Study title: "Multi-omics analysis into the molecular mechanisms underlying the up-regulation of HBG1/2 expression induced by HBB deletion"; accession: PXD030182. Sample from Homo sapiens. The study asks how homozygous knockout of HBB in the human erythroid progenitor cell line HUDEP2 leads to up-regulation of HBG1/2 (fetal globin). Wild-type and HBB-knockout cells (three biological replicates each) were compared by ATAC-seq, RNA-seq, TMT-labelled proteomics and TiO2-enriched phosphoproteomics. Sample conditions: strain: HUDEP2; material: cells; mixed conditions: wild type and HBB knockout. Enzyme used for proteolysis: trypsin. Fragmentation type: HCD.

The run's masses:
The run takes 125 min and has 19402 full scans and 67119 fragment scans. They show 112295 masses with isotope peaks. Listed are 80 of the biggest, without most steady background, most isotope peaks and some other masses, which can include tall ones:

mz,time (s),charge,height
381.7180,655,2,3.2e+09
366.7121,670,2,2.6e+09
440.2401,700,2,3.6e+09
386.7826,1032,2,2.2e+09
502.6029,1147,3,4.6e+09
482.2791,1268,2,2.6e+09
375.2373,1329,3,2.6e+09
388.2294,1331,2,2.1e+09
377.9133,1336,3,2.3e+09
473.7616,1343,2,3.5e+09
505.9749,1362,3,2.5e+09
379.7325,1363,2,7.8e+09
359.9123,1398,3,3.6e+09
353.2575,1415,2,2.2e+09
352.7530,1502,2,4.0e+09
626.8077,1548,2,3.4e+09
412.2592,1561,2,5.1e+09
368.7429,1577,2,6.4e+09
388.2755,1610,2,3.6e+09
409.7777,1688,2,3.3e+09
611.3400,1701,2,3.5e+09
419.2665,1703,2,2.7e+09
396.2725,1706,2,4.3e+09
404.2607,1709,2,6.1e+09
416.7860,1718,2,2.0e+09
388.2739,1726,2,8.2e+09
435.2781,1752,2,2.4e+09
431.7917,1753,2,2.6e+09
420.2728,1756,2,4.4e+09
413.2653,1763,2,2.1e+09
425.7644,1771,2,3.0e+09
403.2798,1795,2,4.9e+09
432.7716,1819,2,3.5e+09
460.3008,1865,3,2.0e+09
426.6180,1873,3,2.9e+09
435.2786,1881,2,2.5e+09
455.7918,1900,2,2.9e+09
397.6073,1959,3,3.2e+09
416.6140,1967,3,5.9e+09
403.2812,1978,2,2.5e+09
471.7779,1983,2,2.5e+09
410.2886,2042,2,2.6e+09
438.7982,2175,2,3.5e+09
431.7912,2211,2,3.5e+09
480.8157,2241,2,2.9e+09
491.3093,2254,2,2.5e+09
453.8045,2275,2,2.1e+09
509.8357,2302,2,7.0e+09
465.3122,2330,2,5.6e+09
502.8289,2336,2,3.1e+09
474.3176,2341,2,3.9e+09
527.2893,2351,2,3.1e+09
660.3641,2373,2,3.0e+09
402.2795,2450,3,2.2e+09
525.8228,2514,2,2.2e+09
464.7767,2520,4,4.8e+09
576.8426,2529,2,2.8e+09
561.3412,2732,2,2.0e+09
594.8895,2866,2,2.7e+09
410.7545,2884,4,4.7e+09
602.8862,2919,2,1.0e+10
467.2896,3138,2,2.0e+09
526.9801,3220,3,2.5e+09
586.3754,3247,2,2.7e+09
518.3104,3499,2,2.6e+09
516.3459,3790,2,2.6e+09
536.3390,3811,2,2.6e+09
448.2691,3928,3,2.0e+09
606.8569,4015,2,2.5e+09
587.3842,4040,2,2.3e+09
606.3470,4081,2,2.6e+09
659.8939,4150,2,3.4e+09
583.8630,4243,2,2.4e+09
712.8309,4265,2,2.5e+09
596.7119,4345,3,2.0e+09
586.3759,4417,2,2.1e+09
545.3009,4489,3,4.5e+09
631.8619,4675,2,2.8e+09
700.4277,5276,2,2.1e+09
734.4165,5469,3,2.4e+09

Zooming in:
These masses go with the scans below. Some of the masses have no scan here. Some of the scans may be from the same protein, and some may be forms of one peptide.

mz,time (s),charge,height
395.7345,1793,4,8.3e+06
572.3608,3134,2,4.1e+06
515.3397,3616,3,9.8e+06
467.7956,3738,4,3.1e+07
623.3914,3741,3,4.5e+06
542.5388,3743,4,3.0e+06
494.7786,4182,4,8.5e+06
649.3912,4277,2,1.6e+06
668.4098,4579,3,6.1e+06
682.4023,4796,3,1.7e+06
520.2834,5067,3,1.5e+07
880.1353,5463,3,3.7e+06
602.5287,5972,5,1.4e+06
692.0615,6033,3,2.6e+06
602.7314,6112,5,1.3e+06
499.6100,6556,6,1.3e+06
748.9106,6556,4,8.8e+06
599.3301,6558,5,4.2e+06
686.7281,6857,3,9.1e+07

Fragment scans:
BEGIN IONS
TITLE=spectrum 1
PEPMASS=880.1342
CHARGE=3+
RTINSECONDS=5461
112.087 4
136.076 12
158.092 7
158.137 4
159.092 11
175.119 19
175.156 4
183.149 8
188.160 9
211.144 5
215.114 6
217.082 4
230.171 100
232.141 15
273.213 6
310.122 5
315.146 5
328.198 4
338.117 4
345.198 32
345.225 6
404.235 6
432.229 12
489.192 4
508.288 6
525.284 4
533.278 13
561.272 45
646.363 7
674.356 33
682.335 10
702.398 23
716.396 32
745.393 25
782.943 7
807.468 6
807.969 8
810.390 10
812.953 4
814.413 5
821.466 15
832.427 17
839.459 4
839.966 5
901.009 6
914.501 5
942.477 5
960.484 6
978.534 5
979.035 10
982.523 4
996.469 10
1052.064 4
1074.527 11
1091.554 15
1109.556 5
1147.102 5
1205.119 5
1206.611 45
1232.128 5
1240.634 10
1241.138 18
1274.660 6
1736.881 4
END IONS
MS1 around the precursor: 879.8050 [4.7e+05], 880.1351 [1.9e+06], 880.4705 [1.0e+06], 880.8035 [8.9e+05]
Assigned peaks: 175.119 (y1); 232.141 (y2); 345.225 (y3); 508.288 (y4); 682.335 (y5); 810.390 (y6); 996.469 (y7); 1109.556 (y8); 1206.611 (y9); 839.459 (y11^2+); 982.523 (y14^2+); 345.198 (b1); 432.229 (b2); 561.272 (b3); 674.356 (b4); 745.393 (b5); 832.427 (b6); 960.484 (b7); 1074.527 (b8); 716.396 (b9^2+); 821.466 (b11^2+); 914.501 (b12^2+); 978.534 (b13^2+); 158.092 (y1-NH3); 215.114 (y2-NH3); 328.198 (y3-NH3); 814.413 (b6-H2O); 942.477 (b7-H2O); 812.953 (b11-NH3^2+); 404.235 (a2); 533.278 (a3); 646.363 (a4); 183.149 (internal PL-CO); 211.144 (internal PL); 217.082 (internal SE); 310.122 (internal C[+71.0371]Y-CO); 315.146 (internal WQ); 338.117 (internal C[+71.0371]Y); 489.192 (internal WQC[+71.0371]); 525.284 (internal PLWQ); 112.087 (imm R-NH3); 136.076 (imm Y); 159.092 (imm W); 230.171 (tag ion); 839.966 (y11^2+ isotope); 979.035 (b13^2+ isotope)
Candidate: [+229.1629]-DSELASQNK[+229.1629]PLWQC[+71.0371]YLGR as its M+1 isotope
Confidence: fairly high

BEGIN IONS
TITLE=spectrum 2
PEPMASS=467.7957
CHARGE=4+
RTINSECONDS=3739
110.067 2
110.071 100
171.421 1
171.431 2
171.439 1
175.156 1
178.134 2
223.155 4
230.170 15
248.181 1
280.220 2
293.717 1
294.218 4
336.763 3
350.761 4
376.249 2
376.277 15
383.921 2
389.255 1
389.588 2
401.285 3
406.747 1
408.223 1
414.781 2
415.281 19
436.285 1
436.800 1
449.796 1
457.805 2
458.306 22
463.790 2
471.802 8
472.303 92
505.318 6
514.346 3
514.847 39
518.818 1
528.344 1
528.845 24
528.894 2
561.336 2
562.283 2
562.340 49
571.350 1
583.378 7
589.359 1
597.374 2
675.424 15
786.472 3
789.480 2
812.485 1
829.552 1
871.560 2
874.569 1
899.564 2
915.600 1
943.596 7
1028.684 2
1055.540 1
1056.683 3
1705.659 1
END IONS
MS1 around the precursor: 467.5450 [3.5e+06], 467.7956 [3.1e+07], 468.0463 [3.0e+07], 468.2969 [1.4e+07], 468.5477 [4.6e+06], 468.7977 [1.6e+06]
Assigned peaks: 376.277 (y1); 505.318 (y2); 562.340 (y3); 675.424 (y4); 812.485 (y5); 406.747 (y5^2+); 294.218 (b1^2+); 350.761 (b2^2+); 829.552 (b3); 415.281 (b3^2+); 943.596 (b4); 472.303 (b4^2+); 1056.683 (b5); 528.845 (b5^2+); 597.374 (b6^2+); 436.285 (b7^3+); 463.790 (b4-NH3^2+); 915.600 (a4); 1028.684 (a5); 110.071 (imm H); 230.170 (tag ion)
Candidate: [TMT6plex]-K[TMT6plex]IENIHIGEK[TMT6plex]
Confidence: high

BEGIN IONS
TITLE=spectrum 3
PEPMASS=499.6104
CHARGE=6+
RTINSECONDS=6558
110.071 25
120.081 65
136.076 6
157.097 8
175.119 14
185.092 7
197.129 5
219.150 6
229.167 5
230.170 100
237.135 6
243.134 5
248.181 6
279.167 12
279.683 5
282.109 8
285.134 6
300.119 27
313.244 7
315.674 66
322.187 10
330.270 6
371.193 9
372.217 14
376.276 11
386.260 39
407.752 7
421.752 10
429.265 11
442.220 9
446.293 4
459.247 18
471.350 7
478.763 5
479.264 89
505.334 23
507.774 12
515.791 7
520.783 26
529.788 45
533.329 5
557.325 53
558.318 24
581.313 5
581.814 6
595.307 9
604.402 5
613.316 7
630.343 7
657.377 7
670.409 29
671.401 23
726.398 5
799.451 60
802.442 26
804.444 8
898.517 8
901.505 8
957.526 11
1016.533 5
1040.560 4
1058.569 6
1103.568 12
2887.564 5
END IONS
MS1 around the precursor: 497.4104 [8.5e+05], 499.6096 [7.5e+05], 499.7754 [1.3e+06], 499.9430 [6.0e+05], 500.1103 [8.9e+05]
Assigned peaks: 175.119 (y1); 322.187 (y2); 459.247 (y3); 558.318 (y4); 671.401 (y5); 802.442 (y6); 901.505 (y7); 1016.533 (y8); 1103.568 (y9); 630.343 (b3); 315.674 (b3^2+); 372.217 (b4^2+); 421.752 (b5^2+); 957.526 (b6); 479.264 (b6^2+); 1058.569 (b7); 529.788 (b7^2+); 595.307 (b8^2+); 442.220 (y3-NH3); 613.316 (b3-NH3); 726.398 (b4-NH3); 1040.560 (b7-H2O); 520.783 (b7-H2O^2+); 157.097 (internal PS-CO); 185.092 (internal PS); 237.135 (internal VH); 282.109 (internal PSD-H2O); 285.134 (internal HF); 300.119 (internal PSD); 505.334 (internal FK[TMT6plex]); 604.402 (internal VFK[TMT6plex]); 657.377 (internal K[TMT6plex]PSD); 110.071 (imm H); 120.081 (imm F); 230.170 (tag ion)
Candidate: [TMT6plex]-REDIVDTMVFK[TMT6plex]PSDVMLVHFR
Confidence: high

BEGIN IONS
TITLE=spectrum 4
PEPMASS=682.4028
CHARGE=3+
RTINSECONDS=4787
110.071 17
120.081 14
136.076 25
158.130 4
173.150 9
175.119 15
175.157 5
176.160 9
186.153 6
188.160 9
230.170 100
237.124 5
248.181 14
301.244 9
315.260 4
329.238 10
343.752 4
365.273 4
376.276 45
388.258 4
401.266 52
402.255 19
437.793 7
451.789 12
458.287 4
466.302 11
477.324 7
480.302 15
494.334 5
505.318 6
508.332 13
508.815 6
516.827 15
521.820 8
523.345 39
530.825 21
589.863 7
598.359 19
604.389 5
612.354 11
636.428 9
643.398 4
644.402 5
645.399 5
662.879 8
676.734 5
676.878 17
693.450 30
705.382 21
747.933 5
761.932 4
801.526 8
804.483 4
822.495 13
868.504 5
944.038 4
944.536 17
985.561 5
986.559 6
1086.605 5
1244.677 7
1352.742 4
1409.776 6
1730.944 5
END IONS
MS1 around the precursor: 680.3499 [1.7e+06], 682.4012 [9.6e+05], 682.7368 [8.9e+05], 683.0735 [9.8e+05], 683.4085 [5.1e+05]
Assigned peaks: 376.276 (y1); 523.345 (y2); 636.428 (y3); 693.450 (y4); 822.495 (y5); 985.561 (y6); 1086.605 (y7); 1244.677 (y9); 329.238 (b1); 343.752 (b2^2+); 801.526 (b3); 401.266 (b3^2+); 480.302 (b5^2+); 530.825 (b6^2+); 612.354 (b7^2+); 1352.742 (b8); 676.878 (b8^2+); 1409.776 (b9); 705.382 (b9^2+); 761.932 (b10^2+); 804.483 (y5-H2O); 521.820 (b6-H2O^2+); 301.244 (a1); 676.734 (p-NH3^3+); 120.081 (imm F); 136.076 (imm Y); 230.170 (tag ion); 986.559 (y6 isotope)
Candidate: [TMT6plex]-VK[TMT6plex]N[Deamidated]GTTYEGIFK[TMT6plex]
Confidence: high

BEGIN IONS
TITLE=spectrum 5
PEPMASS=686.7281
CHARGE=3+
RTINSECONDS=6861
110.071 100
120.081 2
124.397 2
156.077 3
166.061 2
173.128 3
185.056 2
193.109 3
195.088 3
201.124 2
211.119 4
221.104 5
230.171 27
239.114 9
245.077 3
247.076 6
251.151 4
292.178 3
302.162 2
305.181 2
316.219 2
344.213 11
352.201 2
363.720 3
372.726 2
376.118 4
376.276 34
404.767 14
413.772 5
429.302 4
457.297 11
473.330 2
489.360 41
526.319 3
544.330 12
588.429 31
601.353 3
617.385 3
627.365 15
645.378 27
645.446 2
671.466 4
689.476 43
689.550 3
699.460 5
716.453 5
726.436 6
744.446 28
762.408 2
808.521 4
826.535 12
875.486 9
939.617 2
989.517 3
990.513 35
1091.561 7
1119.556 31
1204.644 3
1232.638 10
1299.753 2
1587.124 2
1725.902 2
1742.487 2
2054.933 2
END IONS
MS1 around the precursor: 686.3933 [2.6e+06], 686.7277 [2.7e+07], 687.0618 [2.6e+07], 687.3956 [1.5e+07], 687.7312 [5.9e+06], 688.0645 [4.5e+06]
Assigned peaks: 376.276 (y1); 489.360 (y2); 588.429 (y3); 689.476 (y4); 826.535 (y5); 413.772 (y5^2+); 939.617 (y6); 344.213 (b1); 457.297 (b2); 544.330 (b3); 645.378 (b4); 744.446 (b5); 875.486 (b6); 990.513 (b7); 1119.556 (b8); 1232.638 (b9); 671.466 (y4-H2O); 808.521 (y5-H2O); 404.767 (y5-H2O^2+); 526.319 (b3-H2O); 627.365 (b4-H2O); 726.436 (b5-H2O); 316.219 (a1); 429.302 (a2); 617.385 (a4); 716.453 (a5); 1091.561 (a8); 1204.644 (a9); 173.128 (internal LS-CO); 201.124 (internal LS); 211.119 (internal HT-CO); 221.104 (internal HT-H2O); 239.114 (internal HT); 245.077 (internal DE); 247.076 (internal MD); 251.151 (internal IH); 376.118 (internal MDE); 110.071 (imm H); 230.171 (tag ion)
Candidate: [TMT6plex]-NLSTVMDEIHTVLK[TMT6plex]
Confidence: high

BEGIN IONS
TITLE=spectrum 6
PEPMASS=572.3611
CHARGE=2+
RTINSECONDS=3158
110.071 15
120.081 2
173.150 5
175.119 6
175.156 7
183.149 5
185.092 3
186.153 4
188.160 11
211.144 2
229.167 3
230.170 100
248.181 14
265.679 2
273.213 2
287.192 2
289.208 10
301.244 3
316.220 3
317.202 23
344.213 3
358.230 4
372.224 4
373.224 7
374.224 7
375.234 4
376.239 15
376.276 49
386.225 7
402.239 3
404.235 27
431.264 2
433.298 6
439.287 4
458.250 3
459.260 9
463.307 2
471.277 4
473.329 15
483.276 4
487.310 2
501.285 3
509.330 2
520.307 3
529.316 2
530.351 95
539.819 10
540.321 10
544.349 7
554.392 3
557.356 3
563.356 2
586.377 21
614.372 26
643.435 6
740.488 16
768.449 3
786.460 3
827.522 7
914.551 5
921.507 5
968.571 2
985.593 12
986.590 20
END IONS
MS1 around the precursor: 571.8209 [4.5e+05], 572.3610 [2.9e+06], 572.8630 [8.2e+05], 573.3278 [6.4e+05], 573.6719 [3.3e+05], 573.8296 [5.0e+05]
Assigned peaks: 376.276 (y1); 433.298 (y2); 530.351 (y3); 643.435 (y4); 740.488 (y5); 827.522 (y6); 317.202 (b1); 404.235 (b2); 501.285 (b3); 614.372 (b4); 768.449 (b6); 386.225 (b2-H2O); 483.276 (b3-H2O); 289.208 (a1); 376.239 (a2); 586.377 (a4); 563.356 (p-H2O^2+); 183.149 (internal PL-CO); 185.092 (internal SP); 211.144 (internal PL); 230.170 (tag ion)
Candidate: [TMT6plex]-SSPLPGK[TMT6plex]
Confidence: high

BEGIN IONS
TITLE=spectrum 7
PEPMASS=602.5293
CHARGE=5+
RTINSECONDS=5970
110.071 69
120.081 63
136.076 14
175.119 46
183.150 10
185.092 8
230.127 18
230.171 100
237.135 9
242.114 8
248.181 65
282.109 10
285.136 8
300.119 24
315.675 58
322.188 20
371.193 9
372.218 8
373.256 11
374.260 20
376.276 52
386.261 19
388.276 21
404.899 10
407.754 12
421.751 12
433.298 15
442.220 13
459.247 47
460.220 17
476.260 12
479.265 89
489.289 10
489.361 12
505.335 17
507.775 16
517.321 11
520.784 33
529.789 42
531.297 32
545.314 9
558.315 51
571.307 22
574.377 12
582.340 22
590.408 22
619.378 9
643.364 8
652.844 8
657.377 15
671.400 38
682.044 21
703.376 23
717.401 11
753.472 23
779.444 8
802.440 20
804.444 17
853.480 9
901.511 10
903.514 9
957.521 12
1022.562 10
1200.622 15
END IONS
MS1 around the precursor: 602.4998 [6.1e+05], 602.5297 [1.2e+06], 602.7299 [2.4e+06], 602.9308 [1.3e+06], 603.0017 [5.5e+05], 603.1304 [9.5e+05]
Compared with scan 3, the neutral mass is about 15.99 Da heavier. Recurring here: that scan's b7^2+, y1, y2, y3, y4, y5, y6 and y7.
Assigned peaks: 175.119 (y1); 322.188 (y2); 459.247 (y3); 230.127 (y3^2+); 558.315 (y4); 671.400 (y5); 802.440 (y6); 901.511 (y7); 1200.622 (y10); 779.444 (y11^2+); 315.675 (b3^2+); 372.218 (b4^2+); 421.751 (b5^2+); 957.521 (b6); 479.265 (b6^2+); 529.789 (b7^2+); 652.844 (b9^2+); 703.376 (b14^3+); 442.220 (y3-NH3); 520.784 (b7-H2O^2+); 185.092 (internal PS); 237.135 (internal VH); 282.109 (internal PSD-H2O); 285.136 (internal HF); 300.119 (internal PSD); 505.335 (internal FK[TMT6plex]); 657.377 (internal K[TMT6plex]PSD); 110.071 (imm H); 120.081 (imm F); 230.171 (tag ion)
Candidate: [TMT6plex]-REDIVDTM[Oxidation]VFK[TMT6plex]PSDVMLVHFR
Confidence: high

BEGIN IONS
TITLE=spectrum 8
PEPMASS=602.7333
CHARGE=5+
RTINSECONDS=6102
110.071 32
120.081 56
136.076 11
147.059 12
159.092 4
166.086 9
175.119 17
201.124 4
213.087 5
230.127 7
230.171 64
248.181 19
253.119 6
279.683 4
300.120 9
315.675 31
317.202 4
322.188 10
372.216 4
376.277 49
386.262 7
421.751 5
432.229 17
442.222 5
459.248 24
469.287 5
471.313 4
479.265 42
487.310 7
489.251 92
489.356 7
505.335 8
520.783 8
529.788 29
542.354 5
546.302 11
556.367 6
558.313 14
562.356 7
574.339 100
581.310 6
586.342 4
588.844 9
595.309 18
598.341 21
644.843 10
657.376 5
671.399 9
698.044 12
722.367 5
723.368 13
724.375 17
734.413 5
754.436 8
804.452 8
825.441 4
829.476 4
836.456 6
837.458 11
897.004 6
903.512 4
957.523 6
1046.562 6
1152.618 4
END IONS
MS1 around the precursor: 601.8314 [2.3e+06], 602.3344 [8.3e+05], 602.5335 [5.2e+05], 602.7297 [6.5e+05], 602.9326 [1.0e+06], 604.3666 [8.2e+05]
Assigned peaks: 175.119 (y1); 322.188 (y2); 459.248 (y3); 230.127 (y3^2+); 558.313 (y4); 671.399 (y5); 315.675 (b3^2+); 372.216 (b4^2+); 421.751 (b5^2+); 957.523 (b6); 479.265 (b6^2+); 529.788 (b7^2+); 595.309 (b8^2+); 644.843 (b9^2+); 897.004 (b11^2+); 598.341 (b11^3+); 1046.562 (b14^2+); 698.044 (b14^3+); 442.222 (y3-NH3); 754.436 (y6-CH4SO); 1152.618 (y10-CH4SO); 520.783 (b7-H2O^2+); 300.120 (internal PSD); 542.354 (internal K[TMT6plex]PS); 657.376 (internal K[TMT6plex]PSD); 110.071 (imm H); 120.081 (imm F); 230.171 (tag ion)
Candidate: [TMT6plex]-REDIVDTMVFK[TMT6plex]PSDVM[Oxidation]LVHFR as its M+1 isotope
Confidence: fairly high

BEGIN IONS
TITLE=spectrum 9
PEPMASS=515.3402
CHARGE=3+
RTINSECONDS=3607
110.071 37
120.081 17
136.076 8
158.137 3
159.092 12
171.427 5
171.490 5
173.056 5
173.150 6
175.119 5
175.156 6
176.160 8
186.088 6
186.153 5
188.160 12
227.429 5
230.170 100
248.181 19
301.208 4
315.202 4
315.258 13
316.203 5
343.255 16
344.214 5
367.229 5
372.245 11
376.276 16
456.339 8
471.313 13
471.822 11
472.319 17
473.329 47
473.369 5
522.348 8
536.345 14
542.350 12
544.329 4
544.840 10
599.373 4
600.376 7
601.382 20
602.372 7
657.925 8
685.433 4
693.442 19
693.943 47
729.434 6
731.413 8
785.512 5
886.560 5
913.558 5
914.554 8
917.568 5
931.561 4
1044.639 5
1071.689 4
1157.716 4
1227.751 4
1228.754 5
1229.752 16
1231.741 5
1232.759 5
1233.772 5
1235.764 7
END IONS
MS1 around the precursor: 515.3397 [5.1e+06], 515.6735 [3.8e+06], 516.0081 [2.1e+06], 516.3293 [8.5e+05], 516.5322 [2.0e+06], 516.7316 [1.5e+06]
Assigned peaks: 376.276 (y1); 473.329 (y2); 602.372 (y3); 731.413 (y4); 544.840 (y5^2+); 601.382 (y6^2+); 343.255 (b1); 456.339 (b2); 471.822 (b4^2+); 1071.689 (b5); 536.345 (b5^2+); 315.258 (a1); 729.434 (internal LK[TMT6plex]EE); 230.170 (tag ion)
Candidate: [TMT6plex]-ILK[TMT6plex]EEPK[TMT6plex]
Confidence: high

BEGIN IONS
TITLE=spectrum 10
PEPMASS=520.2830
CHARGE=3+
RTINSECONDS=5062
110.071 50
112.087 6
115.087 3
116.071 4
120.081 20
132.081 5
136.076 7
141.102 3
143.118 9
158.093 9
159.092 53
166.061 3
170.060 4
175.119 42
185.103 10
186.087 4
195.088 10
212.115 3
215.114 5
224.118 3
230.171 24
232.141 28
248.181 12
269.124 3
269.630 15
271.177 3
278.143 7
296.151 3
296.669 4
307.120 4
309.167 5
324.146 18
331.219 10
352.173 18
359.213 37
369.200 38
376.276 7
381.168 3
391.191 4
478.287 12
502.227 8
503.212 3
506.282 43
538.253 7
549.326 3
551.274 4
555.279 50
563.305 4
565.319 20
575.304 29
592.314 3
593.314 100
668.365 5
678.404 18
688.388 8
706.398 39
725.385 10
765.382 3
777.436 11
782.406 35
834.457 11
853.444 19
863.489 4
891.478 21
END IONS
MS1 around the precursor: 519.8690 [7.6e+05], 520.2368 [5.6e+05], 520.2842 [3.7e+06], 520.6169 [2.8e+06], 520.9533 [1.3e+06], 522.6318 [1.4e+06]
Assigned peaks: 175.119 (y1); 232.141 (y2); 369.200 (y3); 185.103 (y3^2+); 555.279 (y4); 278.143 (y4^2+); 668.365 (y5); 725.385 (y6); 782.406 (y7); 853.444 (y8); 359.213 (b1); 506.282 (b2); 593.314 (b3); 706.398 (b4); 777.436 (b5); 834.457 (b6); 891.478 (b7); 158.093 (y1-NH3); 215.114 (y2-NH3); 352.173 (y3-NH3); 538.253 (y4-NH3); 269.630 (y4-NH3^2+); 765.382 (y7-NH3); 575.304 (b3-H2O); 688.388 (b4-H2O); 331.219 (a1); 478.287 (a2); 565.319 (a3); 678.404 (a4); 863.489 (a7); 186.087 (internal AGG); 195.088 (internal HG); 296.151 (internal WH-CO); 324.146 (internal WH); 381.168 (internal WHG); 110.071 (imm H); 112.087 (imm R-NH3); 120.081 (imm F); 159.092 (imm W); 230.171 (tag ion)
Candidate: [TMT6plex]-EFSLAGGIWHGR
Confidence: high

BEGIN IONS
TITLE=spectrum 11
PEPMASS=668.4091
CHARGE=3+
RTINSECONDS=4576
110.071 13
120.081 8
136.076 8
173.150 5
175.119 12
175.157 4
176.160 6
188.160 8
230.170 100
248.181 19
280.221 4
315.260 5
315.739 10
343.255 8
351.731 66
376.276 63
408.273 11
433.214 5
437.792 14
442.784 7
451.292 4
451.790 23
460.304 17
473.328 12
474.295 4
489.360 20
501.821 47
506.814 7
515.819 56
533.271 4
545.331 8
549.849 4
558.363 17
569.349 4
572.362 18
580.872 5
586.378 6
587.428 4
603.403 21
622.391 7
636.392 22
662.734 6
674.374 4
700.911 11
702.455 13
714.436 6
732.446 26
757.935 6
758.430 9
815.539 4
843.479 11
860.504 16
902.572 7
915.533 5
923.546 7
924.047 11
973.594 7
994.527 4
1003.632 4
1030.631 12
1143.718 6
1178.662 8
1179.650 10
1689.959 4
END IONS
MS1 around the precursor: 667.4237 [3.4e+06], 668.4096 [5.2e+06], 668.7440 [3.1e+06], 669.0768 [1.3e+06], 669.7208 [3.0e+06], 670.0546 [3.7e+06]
Assigned peaks: 376.276 (y1); 489.360 (y2); 603.403 (y3); 732.446 (y4); 860.504 (y5); 973.594 (y6); 587.428 (b1); 702.455 (b2); 351.731 (b2^2+); 815.539 (b3); 408.273 (b3^2+); 902.572 (b4); 451.790 (b4^2+); 1030.631 (b5); 515.819 (b5^2+); 1143.718 (b6); 572.362 (b6^2+); 636.392 (b7^2+); 700.911 (b8^2+); 757.935 (b9^2+); 586.378 (y3-NH3); 714.436 (y4-H2O); 843.479 (y5-NH3); 442.784 (b4-H2O^2+); 506.814 (b5-H2O^2+); 662.734 (p-NH3^3+); 230.170 (tag ion); 758.430 (b9^2+ isotope)
Candidate: [TMT6plex]-K[TMT6plex]DLSQLQENLK[TMT6plex]
Confidence: high

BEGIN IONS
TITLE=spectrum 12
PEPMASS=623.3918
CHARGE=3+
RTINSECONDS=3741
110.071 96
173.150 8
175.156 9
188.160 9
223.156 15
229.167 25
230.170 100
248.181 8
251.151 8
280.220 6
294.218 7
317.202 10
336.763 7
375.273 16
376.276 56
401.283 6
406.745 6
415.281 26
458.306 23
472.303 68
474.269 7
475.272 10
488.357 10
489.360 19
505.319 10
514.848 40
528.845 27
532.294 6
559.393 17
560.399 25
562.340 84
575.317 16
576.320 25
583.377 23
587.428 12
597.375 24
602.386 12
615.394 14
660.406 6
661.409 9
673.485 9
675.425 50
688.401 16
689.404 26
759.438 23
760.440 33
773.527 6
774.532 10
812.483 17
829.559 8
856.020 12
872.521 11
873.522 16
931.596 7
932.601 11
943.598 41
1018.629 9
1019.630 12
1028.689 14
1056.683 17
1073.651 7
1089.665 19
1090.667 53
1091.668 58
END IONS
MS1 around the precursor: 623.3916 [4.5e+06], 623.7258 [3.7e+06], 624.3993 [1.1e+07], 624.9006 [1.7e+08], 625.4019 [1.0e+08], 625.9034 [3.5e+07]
Same neutral mass as scan 2, at another charge and at about the same time. Recurring here: scan 2's b5^2+, b6^2+, y1, y2, y3, y4, y5 and y5^2+.
Assigned peaks: 376.276 (y1); 505.319 (y2); 562.340 (y3); 675.425 (y4); 812.483 (y5); 406.745 (y5^2+); 587.428 (b1); 294.218 (b1^2+); 829.559 (b3); 415.281 (b3^2+); 943.598 (b4); 472.303 (b4^2+); 1056.683 (b5); 528.845 (b5^2+); 597.375 (b6^2+); 576.320 (y8-NH3^2+); 1028.689 (a5); 223.156 (internal IH-CO); 251.151 (internal IH); 110.071 (imm H); 230.170 (tag ion)
Candidate: [TMT6plex]-K[TMT6plex]IENIHIGEK[TMT6plex]
Confidence: high

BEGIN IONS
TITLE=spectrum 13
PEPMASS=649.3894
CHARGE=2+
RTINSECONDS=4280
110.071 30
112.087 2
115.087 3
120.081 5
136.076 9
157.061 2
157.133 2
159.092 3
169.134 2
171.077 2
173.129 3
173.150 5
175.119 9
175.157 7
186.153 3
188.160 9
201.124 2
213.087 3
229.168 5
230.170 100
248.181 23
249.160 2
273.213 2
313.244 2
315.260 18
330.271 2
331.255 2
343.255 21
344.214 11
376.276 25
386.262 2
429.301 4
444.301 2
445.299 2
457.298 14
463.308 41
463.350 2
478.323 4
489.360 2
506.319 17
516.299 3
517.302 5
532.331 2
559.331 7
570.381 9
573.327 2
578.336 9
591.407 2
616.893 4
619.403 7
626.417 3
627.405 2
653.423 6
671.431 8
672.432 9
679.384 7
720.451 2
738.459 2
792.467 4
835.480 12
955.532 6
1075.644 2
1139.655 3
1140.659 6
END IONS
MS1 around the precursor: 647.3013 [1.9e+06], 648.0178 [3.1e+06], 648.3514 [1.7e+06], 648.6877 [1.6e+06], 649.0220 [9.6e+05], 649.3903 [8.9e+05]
Assigned peaks: 376.276 (y1); 463.308 (y2); 578.336 (y3); 679.384 (y4); 792.467 (y5); 955.532 (y6); 343.255 (b1); 506.319 (b2); 619.403 (b3); 720.451 (b4); 835.480 (b5); 445.299 (y2-H2O); 315.260 (a1); 478.323 (a2); 591.407 (a3); 136.076 (imm Y); 230.170 (tag ion)
Candidate: [TMT6plex]-LYLTN[Deamidated]SK[TMT6plex]
Confidence: fairly high

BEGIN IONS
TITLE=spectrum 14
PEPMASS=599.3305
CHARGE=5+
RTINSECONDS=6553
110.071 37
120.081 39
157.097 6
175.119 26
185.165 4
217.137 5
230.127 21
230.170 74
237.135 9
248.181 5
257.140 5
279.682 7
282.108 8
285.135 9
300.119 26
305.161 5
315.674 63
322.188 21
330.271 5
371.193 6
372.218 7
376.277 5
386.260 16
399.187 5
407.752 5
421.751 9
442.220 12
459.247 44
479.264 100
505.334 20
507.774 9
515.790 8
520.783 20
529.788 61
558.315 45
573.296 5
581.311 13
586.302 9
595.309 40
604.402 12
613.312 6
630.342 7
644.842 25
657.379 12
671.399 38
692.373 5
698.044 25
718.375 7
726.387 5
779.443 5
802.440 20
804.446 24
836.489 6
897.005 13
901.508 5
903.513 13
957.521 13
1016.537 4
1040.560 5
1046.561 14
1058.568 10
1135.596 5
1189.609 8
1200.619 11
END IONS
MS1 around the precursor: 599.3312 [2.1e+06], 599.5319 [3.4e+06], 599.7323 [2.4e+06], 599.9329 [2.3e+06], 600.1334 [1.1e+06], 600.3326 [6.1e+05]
The same neutral mass as scan 3, in a different charge state and at about the same time. Shared peaks include scan 3's y1, y2, y3, y4, y5, y6, y7 and y8.
Assigned peaks: 175.119 (y1); 322.188 (y2); 459.247 (y3); 230.127 (y3^2+); 558.315 (y4); 671.399 (y5); 802.440 (y6); 901.508 (y7); 1016.537 (y8); 1200.619 (y10); 779.443 (y11^2+); 630.342 (b3); 315.674 (b3^2+); 372.218 (b4^2+); 421.751 (b5^2+); 957.521 (b6); 479.264 (b6^2+); 1058.568 (b7); 529.788 (b7^2+); 1189.609 (b8); 595.309 (b8^2+); 644.842 (b9^2+); 718.375 (b10^2+); 897.005 (b11^2+); 1046.561 (b14^2+); 698.044 (b14^3+); 305.161 (y2-NH3); 442.220 (y3-NH3); 613.312 (b3-NH3); 1040.560 (b7-H2O); 520.783 (b7-H2O^2+); 586.302 (b8-H2O^2+); 237.135 (internal VH); 257.140 (internal HF-CO); 282.108 (internal PSD-H2O); 285.135 (internal HF); 300.119 (internal PSD); 399.187 (internal PSDV); 505.334 (internal FK[TMT6plex]); 604.402 (internal VFK[TMT6plex]); 657.379 (internal K[TMT6plex]PSD); 110.071 (imm H); 120.081 (imm F); 230.170 (tag ion)
Candidate: [TMT6plex]-REDIVDTMVFK[TMT6plex]PSDVMLVHFR
Confidence: high

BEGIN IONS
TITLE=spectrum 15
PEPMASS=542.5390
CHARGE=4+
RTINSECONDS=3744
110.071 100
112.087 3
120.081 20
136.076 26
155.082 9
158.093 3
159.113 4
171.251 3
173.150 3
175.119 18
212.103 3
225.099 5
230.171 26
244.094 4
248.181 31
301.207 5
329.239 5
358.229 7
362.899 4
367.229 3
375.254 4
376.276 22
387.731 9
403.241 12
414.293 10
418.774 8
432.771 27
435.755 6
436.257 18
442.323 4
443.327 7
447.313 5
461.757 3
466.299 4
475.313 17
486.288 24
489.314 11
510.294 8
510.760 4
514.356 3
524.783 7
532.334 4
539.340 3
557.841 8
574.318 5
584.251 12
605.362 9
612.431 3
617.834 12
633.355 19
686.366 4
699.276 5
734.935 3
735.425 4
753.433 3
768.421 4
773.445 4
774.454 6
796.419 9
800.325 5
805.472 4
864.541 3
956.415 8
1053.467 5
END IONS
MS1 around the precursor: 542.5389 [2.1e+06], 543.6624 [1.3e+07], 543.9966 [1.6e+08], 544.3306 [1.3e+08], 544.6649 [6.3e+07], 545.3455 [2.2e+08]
Assigned peaks: 175.119 (y1); 584.251 (y4); 699.276 (y5); 800.325 (y6); 956.415 (y8); 1053.467 (y9); 864.541 (b3); 432.771 (b3^2+); 489.314 (b4^2+); 557.841 (b5^2+); 734.935 (b9^2+); 158.093 (y1-NH3); 110.071 (imm H); 112.087 (imm R-NH3); 136.076 (imm Y); 230.171 (tag ion)
Candidate: [TMT6plex]-K[TMT6plex]YNLHPGVTDYMDR
Confidence: high

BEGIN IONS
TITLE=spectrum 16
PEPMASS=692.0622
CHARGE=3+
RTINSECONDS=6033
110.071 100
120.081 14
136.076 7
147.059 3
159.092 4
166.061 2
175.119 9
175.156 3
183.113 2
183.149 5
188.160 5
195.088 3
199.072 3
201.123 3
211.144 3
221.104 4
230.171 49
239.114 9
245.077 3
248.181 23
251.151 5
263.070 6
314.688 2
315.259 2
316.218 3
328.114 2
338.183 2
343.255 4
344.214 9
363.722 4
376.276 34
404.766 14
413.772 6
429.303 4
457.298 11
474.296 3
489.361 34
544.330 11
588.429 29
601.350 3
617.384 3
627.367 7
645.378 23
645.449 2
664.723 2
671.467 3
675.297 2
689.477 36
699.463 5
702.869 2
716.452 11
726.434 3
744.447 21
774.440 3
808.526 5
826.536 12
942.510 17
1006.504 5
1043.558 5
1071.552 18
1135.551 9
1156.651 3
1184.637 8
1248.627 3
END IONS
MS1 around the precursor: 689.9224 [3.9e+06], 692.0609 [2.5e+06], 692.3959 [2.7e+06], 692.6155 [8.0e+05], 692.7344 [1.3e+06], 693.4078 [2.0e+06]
Against scan 5, this peptide measures about 16.00 Da heavier. The peaks in common include that scan's b4, b5, y1, y2, y3, y4, y5 and y5^2+. Shifted by that mass: scan 5's b7 to 1006.504, b8 to 1135.551, b9 to 1248.627.
Assigned peaks: 376.276 (y1); 489.361 (y2); 588.429 (y3); 689.477 (y4); 826.536 (y5); 413.772 (y5^2+); 344.214 (b1); 457.298 (b2); 544.330 (b3); 645.378 (b4); 744.447 (b5); 1006.504 (b7); 1135.551 (b8); 1248.627 (b9); 671.467 (y4-H2O); 808.526 (y5-H2O); 404.766 (y5-H2O^2+); 627.367 (b4-H2O); 726.434 (b5-H2O); 942.510 (b7-CH4SO); 1071.552 (b8-CH4SO); 1184.637 (b9-CH4SO); 316.218 (a1); 429.303 (a2); 617.384 (a4); 716.452 (a5); 183.113 (internal LS-H2O); 201.123 (internal LS); 221.104 (internal HT-H2O); 239.114 (internal HT); 245.077 (internal DE); 251.151 (internal IH); 263.070 (internal M[Oxidation]D); 338.183 (internal HTV); 110.071 (imm H); 230.171 (tag ion)
Candidate: [TMT6plex]-NLSTVM[Oxidation]DEIHTVLK[TMT6plex]
Confidence: high

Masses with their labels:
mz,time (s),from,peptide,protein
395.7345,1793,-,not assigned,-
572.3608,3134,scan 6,[TMT6plex]-SSPLPGK[TMT6plex],PDS5B (or a close relative)
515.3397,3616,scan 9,[TMT6plex]-ILK[TMT6plex]EEPK[TMT6plex],ATXN2L
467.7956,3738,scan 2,[TMT6plex]-K[TMT6plex]IENIHIGEK[TMT6plex],AP3B1
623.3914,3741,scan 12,[TMT6plex]-K[TMT6plex]IENIHIGEK[TMT6plex],AP3B1
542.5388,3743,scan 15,[TMT6plex]-K[TMT6plex]YNLHPGVTDYMDR,MIER1
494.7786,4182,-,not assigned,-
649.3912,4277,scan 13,[TMT6plex]-LYLTN[Deamidated]SK[TMT6plex],AP3B1 (or a close relative)
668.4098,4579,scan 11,[TMT6plex]-K[TMT6plex]DLSQLQENLK[TMT6plex],CCAR1
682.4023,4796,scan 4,[TMT6plex]-VK[TMT6plex]N[Deamidated]GTTYEGIFK[TMT6plex],ATXN2L
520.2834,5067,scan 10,[TMT6plex]-EFSLAGGIWHGR,ATXN2L
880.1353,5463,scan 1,[+229.1629]-DSELASQNK[+229.1629]PLWQC[+71.0371]YLGR as its M+1 isotope,PDS5B
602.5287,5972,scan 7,[TMT6plex]-REDIVDTM[Oxidation]VFK[TMT6plex]PSDVMLVHFR,ATXN2L
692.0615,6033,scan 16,[TMT6plex]-NLSTVM[Oxidation]DEIHTVLK[TMT6plex],CCAR1
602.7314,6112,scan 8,[TMT6plex]-REDIVDTMVFK[TMT6plex]PSDVM[Oxidation]LVHFR as its M+1 isotope,ATXN2L
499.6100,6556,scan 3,[TMT6plex]-REDIVDTMVFK[TMT6plex]PSDVMLVHFR,ATXN2L
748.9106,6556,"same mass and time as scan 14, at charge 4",[TMT6plex]-REDIVDTMVFK[TMT6plex]PSDVMLVHFR,ATXN2L
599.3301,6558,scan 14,[TMT6plex]-REDIVDTMVFK[TMT6plex]PSDVMLVHFR,ATXN2L
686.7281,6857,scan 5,[TMT6plex]-NLSTVMDEIHTVLK[TMT6plex],CCAR1

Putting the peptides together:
- Scans 1 and 6: 2 peptides of Sister chromatid cohesion protein PDS5 homolog B (PDS5B, Q9NTI5). These scans cover residues 304-321 and 1190-1196 of its 1447 residues. 1 of the peptides could also come from a close relative.
- Scans 2, 12 and 13: 2 peptides of AP-3 complex subunit beta-1 (AP3B1, O00203). These scans cover residues 543-549 and 913-922 of its 1094 residues. 1 of the peptides could also come from a close relative.
- Scans 3, 4, 7, 8, 9, 10 and 14: 4 peptides of Ataxin-2-like protein (ATXN2L, Q8WWM7). These scans cover residues 139-150, 176-196, 571-577 and 1048-1059 of its 1075 residues.
- Scans 5, 11 and 16: 2 peptides of Cell division cycle and apoptosis regulator protein 1 (CCAR1, Q8IX12). These scans cover residues 1088-1098 and 1117-1130 of its 1150 residues.